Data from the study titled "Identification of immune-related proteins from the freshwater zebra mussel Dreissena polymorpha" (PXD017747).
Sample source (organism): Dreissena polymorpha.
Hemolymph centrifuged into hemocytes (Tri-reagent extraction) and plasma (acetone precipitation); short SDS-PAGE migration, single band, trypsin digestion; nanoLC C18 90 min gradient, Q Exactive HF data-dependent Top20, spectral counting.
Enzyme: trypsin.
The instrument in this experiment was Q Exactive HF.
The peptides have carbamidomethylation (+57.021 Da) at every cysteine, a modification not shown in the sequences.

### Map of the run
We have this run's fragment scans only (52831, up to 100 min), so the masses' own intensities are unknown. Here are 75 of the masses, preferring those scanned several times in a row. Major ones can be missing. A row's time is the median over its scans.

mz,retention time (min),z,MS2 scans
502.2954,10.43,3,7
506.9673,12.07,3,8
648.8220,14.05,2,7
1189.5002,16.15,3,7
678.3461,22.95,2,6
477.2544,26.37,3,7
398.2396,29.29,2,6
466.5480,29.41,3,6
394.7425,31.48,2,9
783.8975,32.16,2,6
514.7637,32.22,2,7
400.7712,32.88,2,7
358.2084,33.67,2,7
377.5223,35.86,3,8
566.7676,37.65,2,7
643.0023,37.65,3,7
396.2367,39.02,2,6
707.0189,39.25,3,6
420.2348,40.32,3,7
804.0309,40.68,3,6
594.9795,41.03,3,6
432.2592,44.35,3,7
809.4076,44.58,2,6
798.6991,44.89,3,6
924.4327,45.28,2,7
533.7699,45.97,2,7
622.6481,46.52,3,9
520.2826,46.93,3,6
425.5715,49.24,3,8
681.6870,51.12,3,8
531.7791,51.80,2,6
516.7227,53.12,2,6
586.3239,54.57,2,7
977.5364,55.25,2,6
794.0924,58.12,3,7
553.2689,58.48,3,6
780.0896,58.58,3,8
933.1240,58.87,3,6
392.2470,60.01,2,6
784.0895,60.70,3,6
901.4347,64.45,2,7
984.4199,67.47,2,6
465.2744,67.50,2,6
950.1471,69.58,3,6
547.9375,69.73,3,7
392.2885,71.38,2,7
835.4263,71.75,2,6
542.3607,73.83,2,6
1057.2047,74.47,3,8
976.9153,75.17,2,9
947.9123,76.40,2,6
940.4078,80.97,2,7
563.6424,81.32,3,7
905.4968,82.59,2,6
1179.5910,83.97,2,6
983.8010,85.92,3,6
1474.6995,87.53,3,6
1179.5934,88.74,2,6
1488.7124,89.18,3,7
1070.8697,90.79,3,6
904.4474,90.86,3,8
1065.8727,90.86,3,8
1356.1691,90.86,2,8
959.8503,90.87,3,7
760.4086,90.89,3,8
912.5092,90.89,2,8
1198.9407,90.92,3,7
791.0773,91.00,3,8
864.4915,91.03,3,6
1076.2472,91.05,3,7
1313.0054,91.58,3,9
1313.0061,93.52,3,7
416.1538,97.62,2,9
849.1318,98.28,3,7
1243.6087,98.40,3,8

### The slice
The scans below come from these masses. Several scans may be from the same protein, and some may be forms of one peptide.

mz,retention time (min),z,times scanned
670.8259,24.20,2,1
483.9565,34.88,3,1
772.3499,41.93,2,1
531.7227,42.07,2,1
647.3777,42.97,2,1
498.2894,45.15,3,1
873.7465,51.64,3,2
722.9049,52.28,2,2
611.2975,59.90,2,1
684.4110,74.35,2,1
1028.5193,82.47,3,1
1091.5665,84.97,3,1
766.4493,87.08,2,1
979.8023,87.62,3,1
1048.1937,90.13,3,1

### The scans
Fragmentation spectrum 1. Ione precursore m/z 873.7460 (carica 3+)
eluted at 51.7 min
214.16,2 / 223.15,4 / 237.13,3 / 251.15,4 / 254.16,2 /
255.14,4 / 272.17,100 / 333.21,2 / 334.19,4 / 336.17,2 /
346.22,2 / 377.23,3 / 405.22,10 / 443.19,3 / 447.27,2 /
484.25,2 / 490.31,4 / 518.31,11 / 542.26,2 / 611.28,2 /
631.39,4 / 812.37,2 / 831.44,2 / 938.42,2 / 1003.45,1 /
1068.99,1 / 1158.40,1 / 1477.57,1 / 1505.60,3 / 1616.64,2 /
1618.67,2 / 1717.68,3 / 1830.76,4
Sequences that fit:
  APVHIITGSAGCQEDHDSFIPDPR | 0.90
Source protein: Purple acid phosphatase (DPMN_093833, A0A9D4R239)
Ion assignments: 223.15 is HI-CO internal, 237.13 is VH internal, 251.15 is HI internal, 254.16 is y2-H2O, 255.14 is y2-NH3, 272.17 is y2, 334.19 is PVH internal, 377.23 is a4, 405.22 is b4, 447.27 is PVHI internal, 484.25 is y4, 490.31 is a5, 518.31 is b5, 542.26 is y9^2, 631.39 is b6, 831.44 is y7, 938.42 is b18^2, 1830.76 is y16

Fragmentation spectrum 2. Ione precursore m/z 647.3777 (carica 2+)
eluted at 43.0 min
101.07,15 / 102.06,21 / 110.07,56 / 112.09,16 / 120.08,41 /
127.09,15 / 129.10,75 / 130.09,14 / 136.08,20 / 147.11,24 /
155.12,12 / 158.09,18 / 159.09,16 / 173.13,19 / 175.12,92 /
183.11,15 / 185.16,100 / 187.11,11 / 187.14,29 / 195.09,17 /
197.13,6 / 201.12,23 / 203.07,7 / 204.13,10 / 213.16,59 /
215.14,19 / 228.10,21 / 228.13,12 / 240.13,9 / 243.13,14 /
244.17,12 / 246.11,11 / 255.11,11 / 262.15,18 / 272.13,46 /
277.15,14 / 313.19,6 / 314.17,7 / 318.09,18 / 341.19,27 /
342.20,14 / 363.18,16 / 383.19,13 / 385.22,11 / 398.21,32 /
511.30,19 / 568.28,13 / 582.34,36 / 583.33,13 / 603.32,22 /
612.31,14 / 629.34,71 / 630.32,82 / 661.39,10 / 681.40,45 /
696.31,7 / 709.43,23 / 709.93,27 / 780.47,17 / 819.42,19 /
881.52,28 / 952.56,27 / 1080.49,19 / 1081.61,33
Sequences that fit:
  VLEATVVAIGHGK | 0.99
Source protein: 10 kDa heat shock protein, mitochondrial (DPMN_062055, A0A9D4HJ05)
Ion assignments: 102.06 is imm E, 110.07 is imm H, 129.10 is y1-H2O, 130.09 is y1-NH3, 147.11 is y1, 185.16 is a2, 187.11 is y2-NH3, 204.13 is y2, 213.16 is b2, 314.17 is LEA internal, 342.20 is b3, 398.21 is y4, 511.30 is y5, 582.34 is y6, 681.40 is y7, 780.47 is y8, 881.52 is y9, 952.56 is y10, 1081.61 is y11

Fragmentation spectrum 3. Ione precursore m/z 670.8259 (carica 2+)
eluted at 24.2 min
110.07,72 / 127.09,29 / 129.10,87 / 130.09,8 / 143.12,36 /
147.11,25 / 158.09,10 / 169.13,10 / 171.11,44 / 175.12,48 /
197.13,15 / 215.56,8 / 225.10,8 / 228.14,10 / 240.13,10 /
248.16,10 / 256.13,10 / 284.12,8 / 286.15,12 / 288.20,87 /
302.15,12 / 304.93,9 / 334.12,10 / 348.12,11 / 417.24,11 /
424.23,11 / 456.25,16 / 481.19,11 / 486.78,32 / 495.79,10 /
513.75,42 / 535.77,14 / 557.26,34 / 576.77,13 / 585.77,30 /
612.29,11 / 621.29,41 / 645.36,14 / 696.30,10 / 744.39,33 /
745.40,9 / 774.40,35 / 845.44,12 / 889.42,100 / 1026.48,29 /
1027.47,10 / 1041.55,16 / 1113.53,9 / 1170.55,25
Sequences that fit:
  VAGSHDEVEEIR | 0.99
Source protein: Beta-chimaerin (DPMN_001823, A0A9D4MK32)
Ion assignments: 110.07 is imm H, 143.12 is a2, 158.09 is y1-NH3, 171.11 is b2, 175.12 is y1, 225.10 is SH internal, 228.14 is b3, 288.20 is y2, 417.24 is y3, 513.75 is y8^2, 557.26 is y9^2, 576.77 is y10-H2O^2, 585.77 is y10^2, 612.29 is y11-H2O^2, 621.29 is y11^2, 645.36 is y5, 696.30 is b7, 774.40 is y6, 889.42 is y7, 1026.48 is y8, 1113.53 is y9, 1170.55 is y10

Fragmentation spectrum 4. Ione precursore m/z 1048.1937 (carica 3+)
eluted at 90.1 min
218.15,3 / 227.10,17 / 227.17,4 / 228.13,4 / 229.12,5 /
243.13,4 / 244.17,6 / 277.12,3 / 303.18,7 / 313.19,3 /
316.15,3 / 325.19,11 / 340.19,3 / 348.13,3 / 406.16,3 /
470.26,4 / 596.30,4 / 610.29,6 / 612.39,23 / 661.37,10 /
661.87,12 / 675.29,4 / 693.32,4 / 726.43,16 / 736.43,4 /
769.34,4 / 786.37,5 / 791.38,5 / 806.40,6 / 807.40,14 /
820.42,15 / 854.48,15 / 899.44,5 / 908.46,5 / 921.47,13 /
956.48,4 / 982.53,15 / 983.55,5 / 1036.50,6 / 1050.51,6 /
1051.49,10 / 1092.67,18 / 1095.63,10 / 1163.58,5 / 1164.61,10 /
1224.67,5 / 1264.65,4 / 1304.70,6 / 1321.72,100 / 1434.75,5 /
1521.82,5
Sequences that fit:
  LDLDNSGALSVEEFMSLPELQQNPLVQR | 0.90
Source protein: EF-hand domain-containing protein (DPMN_094529, A0A9D4L5N0)
Ion assignments: 227.10 is PE internal, 228.13 is VQ internal, 229.12 is b2, 243.13 is EL internal, 277.12 is EF internal, 303.18 is y2, 316.15 is SVE internal, 325.19 is NPL internal, 406.16 is EEF internal, 596.30 is PELQQ internal, 612.39 is y5, 661.37 is y11^2, 726.43 is y6, 769.34 is b8-NH3, 786.37 is b8, 854.48 is y7, 899.44 is b9, 956.48 is y16-NH3^2, 982.53 is y8, 1095.63 is y9, 1224.67 is y10, 1304.70 is y11-NH3, 1321.72 is y11, 1521.82 is y13

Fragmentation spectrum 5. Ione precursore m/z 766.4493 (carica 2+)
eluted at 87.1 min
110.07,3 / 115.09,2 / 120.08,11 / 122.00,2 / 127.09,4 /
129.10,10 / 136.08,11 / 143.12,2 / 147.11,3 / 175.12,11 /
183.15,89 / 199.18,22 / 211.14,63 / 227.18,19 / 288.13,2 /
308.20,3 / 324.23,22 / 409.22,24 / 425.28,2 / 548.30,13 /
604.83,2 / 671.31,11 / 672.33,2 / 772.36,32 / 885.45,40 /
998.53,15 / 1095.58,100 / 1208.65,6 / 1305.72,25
Sequences that fit:
  LLPLPLITFDAYR | 0.99
Source protein: Beta-chimaerin (DPMN_001823, A0A9D4MK32)
Ion assignments: 120.08 is imm F, 136.08 is imm Y, 175.12 is y1, 183.15 is LP-CO internal, 199.18 is a2, 211.14 is LP internal, 227.18 is b2, 308.20 is PLP internal, 324.23 is b3, 409.22 is y3, 425.28 is PLIT internal, 548.30 is y9^2, 671.31 is y5, 772.36 is y6, 885.45 is y7, 998.53 is y8, 1095.58 is y9, 1305.72 is y11

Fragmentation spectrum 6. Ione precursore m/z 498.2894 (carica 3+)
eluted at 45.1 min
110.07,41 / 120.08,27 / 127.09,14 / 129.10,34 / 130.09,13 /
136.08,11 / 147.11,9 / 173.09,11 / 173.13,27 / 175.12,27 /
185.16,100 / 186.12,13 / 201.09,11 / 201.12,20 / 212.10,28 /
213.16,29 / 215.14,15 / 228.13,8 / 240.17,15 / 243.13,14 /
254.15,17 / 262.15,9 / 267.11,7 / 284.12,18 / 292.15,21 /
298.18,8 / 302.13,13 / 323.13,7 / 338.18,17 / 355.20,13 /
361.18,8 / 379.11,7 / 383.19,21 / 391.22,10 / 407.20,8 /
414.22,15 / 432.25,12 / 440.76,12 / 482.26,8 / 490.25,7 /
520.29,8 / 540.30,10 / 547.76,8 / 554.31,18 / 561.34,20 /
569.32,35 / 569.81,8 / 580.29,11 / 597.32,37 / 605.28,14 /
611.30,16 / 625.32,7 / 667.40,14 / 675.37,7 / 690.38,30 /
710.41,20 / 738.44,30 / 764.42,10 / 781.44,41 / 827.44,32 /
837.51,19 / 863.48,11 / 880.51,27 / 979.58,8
Against scan 2, the neutral mass is about 199.11 Da heavier. Recurring here: scan 2's b2. Shifted by that mass: that scan's y4 to 597.32 (y5 here), y5 to 710.41 (y6 here), y6 to 781.44 (y7 here), y7 to 880.51 (y8 here), y8 to 979.58 (y9 here).
Sequences that fit:
  VLEATVVAIGHGK(carb)R | 0.90
Source protein: 10 kDa heat shock protein, mitochondrial (DPMN_062055, A0A9D4HJ05)
Ion assignments: 110.07 is imm H, 175.12 is y1, 185.16 is a2, 213.16 is b2, 391.22 is y7^2, 432.25 is y8-NH3^2, 440.76 is y8^2, 540.30 is y4, 580.29 is y5-NH3, 597.32 is y5, 710.41 is y6, 764.42 is y7-NH3, 781.44 is y7, 863.48 is y8-NH3, 880.51 is y8, 979.58 is y9

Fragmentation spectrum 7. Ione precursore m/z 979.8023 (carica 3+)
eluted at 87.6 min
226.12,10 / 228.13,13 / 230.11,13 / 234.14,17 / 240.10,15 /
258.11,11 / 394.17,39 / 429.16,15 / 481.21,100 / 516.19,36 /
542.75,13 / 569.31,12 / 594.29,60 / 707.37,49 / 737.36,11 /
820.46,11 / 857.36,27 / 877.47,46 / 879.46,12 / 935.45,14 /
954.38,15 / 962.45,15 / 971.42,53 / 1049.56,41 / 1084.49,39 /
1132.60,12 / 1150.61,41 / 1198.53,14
Sequences that fit:
  SPDTDPMLNLMSVGAEQTATGILLSCSK isolated at M+1 | 0.50
  SPDTDPMLNLMSVGAEQ(deam)TATGILLSCSK | 0.40
Source protein: Beta-chimaerin (DPMN_001823, A0A9D4MK32)
Ion assignments, taking the likeliest candidate: 228.13 is LN internal, 230.11 is QT internal, 234.14 is y2, 240.10 is EQ-H2O internal, 258.11 is EQ internal, 394.17 is y3, 429.16 is PDTD internal, 481.21 is y4, 516.19 is b5, 569.31 is PMLNL internal, 594.29 is y5, 707.37 is y6, 820.46 is y7, 857.36 is b8, 877.47 is y8, 954.38 is b9-NH3, 971.42 is b9, 1049.56 is y10, 1084.49 is b10, 1132.60 is y11-H2O, 1150.61 is y11

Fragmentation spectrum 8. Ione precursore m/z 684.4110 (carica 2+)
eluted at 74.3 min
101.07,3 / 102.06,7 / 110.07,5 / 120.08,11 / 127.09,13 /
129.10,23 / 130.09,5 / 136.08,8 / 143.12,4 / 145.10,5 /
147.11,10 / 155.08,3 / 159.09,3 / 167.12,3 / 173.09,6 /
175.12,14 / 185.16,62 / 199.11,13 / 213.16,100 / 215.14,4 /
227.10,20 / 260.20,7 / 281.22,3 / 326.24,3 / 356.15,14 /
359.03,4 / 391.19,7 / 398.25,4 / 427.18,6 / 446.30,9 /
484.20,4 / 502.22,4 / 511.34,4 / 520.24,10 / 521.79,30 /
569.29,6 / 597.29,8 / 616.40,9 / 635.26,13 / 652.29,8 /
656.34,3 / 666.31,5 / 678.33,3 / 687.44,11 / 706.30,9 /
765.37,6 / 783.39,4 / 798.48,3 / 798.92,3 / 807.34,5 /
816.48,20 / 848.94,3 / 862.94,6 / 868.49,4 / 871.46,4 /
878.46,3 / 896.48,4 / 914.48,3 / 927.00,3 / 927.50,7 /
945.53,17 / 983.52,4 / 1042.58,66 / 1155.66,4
Sequences that fit:
  VLIPEEAGLSVLK | 0.99
Source protein: Uncharacterized protein (DPMN_176534, A0A9D4E731)
Ion assignments: 102.06 is imm E, 129.10 is y1-H2O, 130.09 is y1-NH3, 147.11 is y1, 185.16 is a2, 199.11 is PE-CO internal, 213.16 is b2, 227.10 is PE internal, 260.20 is y2, 326.24 is b3, 356.15 is PEE internal, 427.18 is PEEA internal, 446.30 is y4, 484.20 is PEEAG internal, 521.79 is y10^2, 597.29 is PEEAGL internal, 616.40 is y6, 687.44 is y7, 798.48 is y8-H2O, 816.48 is y8, 927.50 is y9-H2O, 945.53 is y9, 1042.58 is y10, 1155.66 is y11

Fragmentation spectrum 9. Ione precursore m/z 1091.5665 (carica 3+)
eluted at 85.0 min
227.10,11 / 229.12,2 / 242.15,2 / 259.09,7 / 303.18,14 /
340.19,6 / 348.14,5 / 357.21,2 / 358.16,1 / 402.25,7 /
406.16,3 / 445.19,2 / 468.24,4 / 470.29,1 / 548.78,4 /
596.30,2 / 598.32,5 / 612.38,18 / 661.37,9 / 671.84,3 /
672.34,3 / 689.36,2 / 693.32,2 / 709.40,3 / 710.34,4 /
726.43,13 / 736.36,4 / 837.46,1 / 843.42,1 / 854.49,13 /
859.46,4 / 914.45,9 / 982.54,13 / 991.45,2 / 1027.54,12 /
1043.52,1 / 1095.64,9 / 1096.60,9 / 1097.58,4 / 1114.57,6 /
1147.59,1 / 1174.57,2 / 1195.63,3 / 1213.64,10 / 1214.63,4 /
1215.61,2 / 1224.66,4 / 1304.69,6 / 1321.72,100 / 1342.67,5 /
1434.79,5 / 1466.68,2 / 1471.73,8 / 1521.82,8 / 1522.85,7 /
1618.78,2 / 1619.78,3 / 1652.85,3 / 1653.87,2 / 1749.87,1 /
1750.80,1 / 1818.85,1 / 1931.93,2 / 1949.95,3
Sequences that fit:
  KLDLDNSGALSVEEFMSLPELQQNPLVQR isolated at M+2 | 0.99
Source protein: EF-hand domain-containing protein (DPMN_094529, A0A9D4L5N0)
Ion assignments: 227.10 is PE internal, 229.12 is LD internal, 242.15 is LQ internal, 259.09 is EE internal, 303.18 is y2, 340.19 is b3-NH3, 357.21 is b3, 358.16 is VEE internal, 402.25 is y3, 406.16 is EEF internal, 445.19 is SVEE internal, 468.24 is PELQ internal, 470.29 is b4, 548.78 is b11-H2O^2, 596.30 is PELQQ internal, 598.32 is b12-H2O^2, 612.38 is y5, 661.37 is y11^2, 671.84 is b13^2, 672.34 is b13^2 M+1, 709.40 is y6-NH3, 726.43 is y6, 736.36 is b14^2, 837.46 is y7-NH3, 843.42 is b8, 854.49 is y7, 914.45 is b9, 982.54 is y8, 1027.54 is b10, 1095.64 is y9, 1114.57 is b11, 1195.63 is b12-H2O, 1213.64 is b12, 1214.63 is y21^2, 1224.66 is y10, 1304.69 is y11-NH3, 1321.72 is y11, 1342.67 is b13, 1434.79 is y12, 1471.73 is b14, 1521.82 is y13, 1618.78 is b15, 1619.78 is b15 M+1, 1652.85 is y14, 1818.85 is b17-H2O, 1931.93 is b18-H2O, 1949.95 is b18

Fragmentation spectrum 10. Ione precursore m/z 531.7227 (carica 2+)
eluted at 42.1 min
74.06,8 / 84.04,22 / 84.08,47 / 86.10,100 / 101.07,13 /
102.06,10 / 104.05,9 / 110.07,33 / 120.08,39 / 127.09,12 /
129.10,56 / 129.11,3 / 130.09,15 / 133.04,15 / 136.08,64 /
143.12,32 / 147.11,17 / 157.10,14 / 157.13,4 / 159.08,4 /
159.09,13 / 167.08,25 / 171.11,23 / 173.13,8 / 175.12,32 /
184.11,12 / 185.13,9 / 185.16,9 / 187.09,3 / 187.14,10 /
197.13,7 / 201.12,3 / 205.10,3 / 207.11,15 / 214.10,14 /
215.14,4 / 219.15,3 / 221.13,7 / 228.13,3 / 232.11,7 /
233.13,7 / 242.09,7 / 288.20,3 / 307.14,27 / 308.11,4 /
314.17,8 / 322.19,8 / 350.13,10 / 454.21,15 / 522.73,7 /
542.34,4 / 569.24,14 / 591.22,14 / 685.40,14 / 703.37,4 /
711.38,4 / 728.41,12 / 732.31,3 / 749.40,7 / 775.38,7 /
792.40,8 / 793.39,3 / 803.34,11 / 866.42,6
Sequences that fit:
  QMAYDFCK | 0.99
Source protein: ENTH domain-containing protein (DPMN_052383, A0A9D4CLV6)
Ion assignments: 84.04 is imm Q-NH3, 84.08 is imm K-NH3, 101.07 is a1, 104.05 is imm M, 120.08 is imm F, 129.10 is y1-H2O, 130.09 is y1-NH3, 133.04 is imm C(cam), 136.08 is imm Y, 147.11 is y1, 232.11 is a2, 242.09 is b2-H2O, 307.14 is y2, 350.13 is AYD internal, 454.21 is y3, 569.24 is y4, 591.22 is b5-H2O, 732.31 is y5, 803.34 is y6

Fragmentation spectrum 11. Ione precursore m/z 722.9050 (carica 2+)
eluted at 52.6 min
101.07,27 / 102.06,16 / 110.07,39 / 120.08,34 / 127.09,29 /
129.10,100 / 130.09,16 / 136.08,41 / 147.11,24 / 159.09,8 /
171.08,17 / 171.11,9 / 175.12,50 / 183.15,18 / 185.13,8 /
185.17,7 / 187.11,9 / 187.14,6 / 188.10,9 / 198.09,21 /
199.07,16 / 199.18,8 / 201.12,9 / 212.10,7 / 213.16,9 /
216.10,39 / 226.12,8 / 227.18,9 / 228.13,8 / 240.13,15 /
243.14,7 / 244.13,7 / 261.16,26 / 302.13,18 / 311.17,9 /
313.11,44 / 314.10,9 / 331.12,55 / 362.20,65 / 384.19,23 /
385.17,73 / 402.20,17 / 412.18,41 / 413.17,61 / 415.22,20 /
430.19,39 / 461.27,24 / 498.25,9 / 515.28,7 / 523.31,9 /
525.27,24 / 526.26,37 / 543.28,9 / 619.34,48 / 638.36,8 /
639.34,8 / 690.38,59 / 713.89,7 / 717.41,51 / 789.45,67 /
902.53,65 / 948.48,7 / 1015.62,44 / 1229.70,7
Sequences that fit:
  QSDVIIVAGTVTNK | 0.99
Source protein: NADH:ubiquinone oxidoreductase-like 20kDa subunit domain-containing protein (DPMN_107043, A0A9D4QJS1)
Ion assignments: 101.07 is a1, 129.10 is y1-H2O, 130.09 is y1-NH3, 147.11 is y1, 171.11 is VA internal, 185.17 is VI-CO internal, 188.10 is a2, 198.09 is b2-H2O, 199.07 is b2-NH3, 199.18 is II-CO internal, 201.12 is TV internal, 213.16 is VI internal, 216.10 is b2, 227.18 is II internal, 228.13 is VAG internal, 244.13 is y2-NH3, 261.16 is y2, 302.13 is SDV internal, 313.11 is b3-H2O, 314.10 is b3-NH3, 331.12 is b3, 362.20 is y3, 402.20 is a4, 412.18 is b4-H2O, 413.17 is b4-NH3, 415.22 is SDVI internal, 430.19 is b4, 461.27 is y4, 515.28 is a5, 525.27 is b5-H2O, 526.26 is b5-NH3, 543.28 is b5, 619.34 is y6, 638.36 is b6-H2O, 639.34 is b6-NH3, 690.38 is y7, 713.89 is precursor-H2O^2, 789.45 is y8, 902.53 is y9, 1015.62 is y10, 1229.70 is y12

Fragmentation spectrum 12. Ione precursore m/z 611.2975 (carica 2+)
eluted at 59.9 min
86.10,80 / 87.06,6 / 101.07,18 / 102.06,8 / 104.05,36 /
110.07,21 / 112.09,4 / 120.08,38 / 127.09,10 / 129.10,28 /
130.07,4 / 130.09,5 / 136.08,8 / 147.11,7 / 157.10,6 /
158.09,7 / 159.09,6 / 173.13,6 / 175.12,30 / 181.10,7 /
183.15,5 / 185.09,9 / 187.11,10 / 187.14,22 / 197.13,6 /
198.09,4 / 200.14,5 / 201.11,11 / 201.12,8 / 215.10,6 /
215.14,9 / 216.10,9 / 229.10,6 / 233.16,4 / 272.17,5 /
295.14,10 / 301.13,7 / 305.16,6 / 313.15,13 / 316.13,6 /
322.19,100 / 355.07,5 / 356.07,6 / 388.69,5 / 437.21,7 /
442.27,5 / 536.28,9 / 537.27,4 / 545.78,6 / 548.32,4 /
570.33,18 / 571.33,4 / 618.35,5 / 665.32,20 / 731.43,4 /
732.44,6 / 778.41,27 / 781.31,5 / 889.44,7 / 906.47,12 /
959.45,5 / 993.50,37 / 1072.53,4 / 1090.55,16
Sequences that fit:
  MPSQLEVDFR | 0.90
Source protein: NADH dehydrogenase [ubiquinone] 1 beta subcomplex subunit 7 (DPMN_082328, A0A9D3Y9U3)
Ion assignments: 86.10 is imm L/I, 101.07 is imm Q, 102.06 is imm E, 104.05 is imm M, 112.09 is imm R-NH3, 120.08 is imm F, 157.10 is PS-CO internal, 158.09 is y1-NH3, 175.12 is y1, 185.09 is PS internal, 187.11 is VD-CO internal, 198.09 is SQ-H2O internal, 201.11 is a2, 215.10 is VD internal, 216.10 is SQ internal, 229.10 is b2, 295.14 is PSQ-H2O internal, 305.16 is y2-NH3, 313.15 is PSQ internal, 316.13 is b3, 322.19 is y2, 437.21 is y3, 536.28 is y4, 545.78 is y9^2, 665.32 is y5, 778.41 is y6, 889.44 is y7-NH3, 906.47 is y7, 993.50 is y8, 1072.53 is y9-H2O, 1090.55 is y9

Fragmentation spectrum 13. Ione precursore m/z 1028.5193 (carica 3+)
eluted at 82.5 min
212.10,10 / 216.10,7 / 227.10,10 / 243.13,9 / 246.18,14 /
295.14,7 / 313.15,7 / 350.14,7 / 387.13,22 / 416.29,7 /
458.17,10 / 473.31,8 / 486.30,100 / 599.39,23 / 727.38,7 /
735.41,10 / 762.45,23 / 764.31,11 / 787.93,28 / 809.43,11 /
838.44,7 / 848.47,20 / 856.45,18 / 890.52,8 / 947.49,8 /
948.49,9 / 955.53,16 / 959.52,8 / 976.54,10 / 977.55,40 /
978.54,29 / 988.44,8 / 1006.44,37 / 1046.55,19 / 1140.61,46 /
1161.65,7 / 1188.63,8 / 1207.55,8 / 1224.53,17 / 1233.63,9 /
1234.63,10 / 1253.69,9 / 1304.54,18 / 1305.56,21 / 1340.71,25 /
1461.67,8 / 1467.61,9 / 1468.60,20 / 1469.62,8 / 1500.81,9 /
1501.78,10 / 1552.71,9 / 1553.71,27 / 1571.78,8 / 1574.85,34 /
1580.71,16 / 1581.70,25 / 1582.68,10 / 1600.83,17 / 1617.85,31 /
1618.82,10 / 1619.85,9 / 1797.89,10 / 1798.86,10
Sequences that fit:
  AGIQSSQLAVSLEPECASLYSQYLPLTR isolated at M+2 | 0.90
Source protein: Uncharacterized protein (DPMN_176534, A0A9D4E731)
Ion assignments: 387.13 is PEC internal, 458.17 is PECA internal, 486.30 is y4, 599.39 is y5, 762.45 is y6, 838.44 is b9-H2O, 856.45 is b9, 890.52 is y7, 955.53 is b10, 959.52 is y8-H2O, 977.55 is y8, 1140.61 is y9, 1253.69 is y10, 1340.71 is y11, 1571.78 is y13, 1797.89 is y15

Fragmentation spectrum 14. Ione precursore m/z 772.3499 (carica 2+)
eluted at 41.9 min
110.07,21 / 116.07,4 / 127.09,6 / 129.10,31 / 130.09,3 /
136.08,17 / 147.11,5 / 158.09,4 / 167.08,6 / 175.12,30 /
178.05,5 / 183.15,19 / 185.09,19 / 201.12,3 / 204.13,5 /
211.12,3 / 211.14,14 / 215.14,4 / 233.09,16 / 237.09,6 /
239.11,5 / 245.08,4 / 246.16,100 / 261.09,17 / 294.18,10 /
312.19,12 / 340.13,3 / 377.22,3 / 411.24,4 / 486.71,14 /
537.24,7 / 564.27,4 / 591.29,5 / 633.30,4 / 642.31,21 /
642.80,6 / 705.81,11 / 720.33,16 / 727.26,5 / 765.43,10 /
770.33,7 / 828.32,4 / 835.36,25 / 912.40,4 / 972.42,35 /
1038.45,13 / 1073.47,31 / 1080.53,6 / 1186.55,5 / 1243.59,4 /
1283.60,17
Sequences that fit:
  EMPLTHDEMVDAR | 0.99
Source protein: NADH dehydrogenase [ubiquinone] 1 beta subcomplex subunit 7 (DPMN_082328, A0A9D3Y9U3)
Ion assignments: 110.07 is imm H, 158.09 is y1-NH3, 175.12 is y1, 183.15 is PL-CO internal, 211.14 is PL internal, 215.14 is LT internal, 233.09 is a2, 239.11 is TH internal, 245.08 is DE internal, 246.16 is y2, 261.09 is b2, 340.13 is b3-H2O, 486.71 is y8^2, 537.24 is y9^2, 564.27 is PLTHD internal, 591.29 is y5, 633.30 is y11-H2O^2, 642.31 is y11^2, 720.33 is y6, 835.36 is y7, 972.42 is y8, 1073.47 is y9, 1186.55 is y10, 1283.60 is y11

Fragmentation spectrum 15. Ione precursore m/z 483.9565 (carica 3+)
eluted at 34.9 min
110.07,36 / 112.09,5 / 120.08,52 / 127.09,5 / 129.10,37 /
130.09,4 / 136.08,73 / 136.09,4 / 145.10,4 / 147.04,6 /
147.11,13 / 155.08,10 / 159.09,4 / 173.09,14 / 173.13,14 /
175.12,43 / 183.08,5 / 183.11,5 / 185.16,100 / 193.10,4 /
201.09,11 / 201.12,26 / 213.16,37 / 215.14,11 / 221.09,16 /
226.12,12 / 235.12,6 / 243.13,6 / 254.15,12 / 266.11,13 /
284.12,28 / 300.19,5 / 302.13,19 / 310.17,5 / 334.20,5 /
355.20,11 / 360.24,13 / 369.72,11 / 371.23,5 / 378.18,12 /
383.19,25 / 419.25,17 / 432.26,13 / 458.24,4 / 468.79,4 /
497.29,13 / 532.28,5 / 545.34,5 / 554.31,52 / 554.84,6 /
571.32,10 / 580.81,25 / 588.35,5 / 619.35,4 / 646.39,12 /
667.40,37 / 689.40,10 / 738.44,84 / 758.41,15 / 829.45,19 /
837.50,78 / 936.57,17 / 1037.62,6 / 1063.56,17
Compared with scan 6, the neutral mass is about 43.00 Da lighter. Recurring here: scan 6's b2 and y1. Shifted by that mass, divided by the ion's charge: scan 6's y4 to 497.29, y5 to 554.31, y6 to 667.40, y7 to 738.44, y7^2 to 369.72.
Sequences that fit:
  VLEATVVAIGHGKR | 0.99
Source protein: 10 kDa heat shock protein, mitochondrial (DPMN_062055, A0A9D4HJ05)
Ion assignments: 110.07 is imm H, 112.09 is imm R-NH3, 145.10 is AT-CO internal, 155.08 is AT-H2O internal, 173.09 is AT internal, 173.13 is TV-CO internal, 175.12 is y1, 183.08 is EA-H2O internal, 183.11 is TV-H2O internal, 185.16 is a2, 201.09 is EA internal, 201.12 is TV internal, 213.16 is b2, 215.14 is LE-CO internal, 243.13 is LE internal, 284.12 is EAT-H2O internal, 300.19 is TVV internal, 302.13 is EAT internal, 334.20 is y6^2, 360.24 is y3, 369.72 is y7^2, 371.23 is ATVV internal, 419.25 is y8^2, 468.79 is y9^2, 497.29 is y4, 554.31 is y5, 554.84 is y11^2, 619.35 is y12^2, 667.40 is y6, 738.44 is y7, 837.50 is y8, 936.57 is y9, 1037.62 is y10

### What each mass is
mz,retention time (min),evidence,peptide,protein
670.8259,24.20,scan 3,VAGSHDEVEEIR,Beta-chimaerin (A0A9D4MK32)
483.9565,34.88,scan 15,VLEATVVAIGHGKR,"10 kDa heat shock protein, mitochondrial (A0A9D4HJ05)"
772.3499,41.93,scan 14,EMPLTHDEMVDAR,NADH dehydrogenase [ubiquinone] 1 beta subcomplex subunit 7 (A0A9D3Y9U3)
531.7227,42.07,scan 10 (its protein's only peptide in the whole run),QMAYDFCK,ENTH domain-containing protein (A0A9D4CLV6) (rests on one peptide)
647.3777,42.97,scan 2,VLEATVVAIGHGK,"10 kDa heat shock protein, mitochondrial (A0A9D4HJ05)"
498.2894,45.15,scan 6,VLEATVVAIGHGK(carb)R,"10 kDa heat shock protein, mitochondrial (A0A9D4HJ05)"
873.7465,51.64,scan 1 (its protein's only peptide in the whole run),APVHIITGSAGCQEDHDSFIPDPR,Purple acid phosphatase (A0A9D4R239) (rests on one peptide)
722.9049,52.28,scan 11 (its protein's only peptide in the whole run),QSDVIIVAGTVTNK,NADH:ubiquinone oxidoreductase-like 20kDa subunit domain-containing protein (A0A9D4QJS1) (rests on one peptide)
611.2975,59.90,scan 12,MPSQLEVDFR,NADH dehydrogenase [ubiquinone] 1 beta subcomplex subunit 7 (A0A9D3Y9U3)
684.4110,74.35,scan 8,VLIPEEAGLSVLK,Uncharacterized protein (A0A9D4E731)
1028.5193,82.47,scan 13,AGIQSSQLAVSLEPECASLYSQYLPLTR isolated at M+2,Uncharacterized protein (A0A9D4E731)
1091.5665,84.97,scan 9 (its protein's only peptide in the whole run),KLDLDNSGALSVEEFMSLPELQQNPLVQR isolated at M+2,EF-hand domain-containing protein (A0A9D4L5N0) (rests on one peptide)
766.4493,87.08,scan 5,LLPLPLITFDAYR,Beta-chimaerin (A0A9D4MK32)
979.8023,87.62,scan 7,SPDTDPMLNLMSVGAEQTATGILLSCSK isolated at M+1 (uncertain),Beta-chimaerin (A0A9D4MK32)
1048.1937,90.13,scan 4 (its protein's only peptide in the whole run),LDLDNSGALSVEEFMSLPELQQNPLVQR,EF-hand domain-containing protein (A0A9D4L5N0) (rests on one peptide)

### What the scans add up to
- Scans 2, 6 and 15: 2 peptides of 10 kDa heat shock protein, mitochondrial (DPMN_062055, A0A9D4HJ05). These scans cover residues 40-53 of its 101 residues.
- Scans 3, 5 and 7: 3 peptides of Beta-chimaerin (DPMN_001823, A0A9D4MK32). These scans cover residues 331-342, 375-387 and 455-482 of its 487 residues.
- Scans 4 and 9: 2 peptides of EF-hand domain-containing protein (DPMN_094529, A0A9D4L5N0). These scans cover residues 29-57 of its 170 residues.
- Scans 8 and 13: 2 peptides of Uncharacterized protein (DPMN_176534, A0A9D4E731). These scans cover residues 176-203 and 421-433 of its 584 residues.
- Scans 12 and 14: 2 peptides of NADH dehydrogenase [ubiquinone] 1 beta subcomplex subunit 7 (DPMN_082328, A0A9D3Y9U3). These scans cover residues 19-28 and 47-59 of its 143 residues.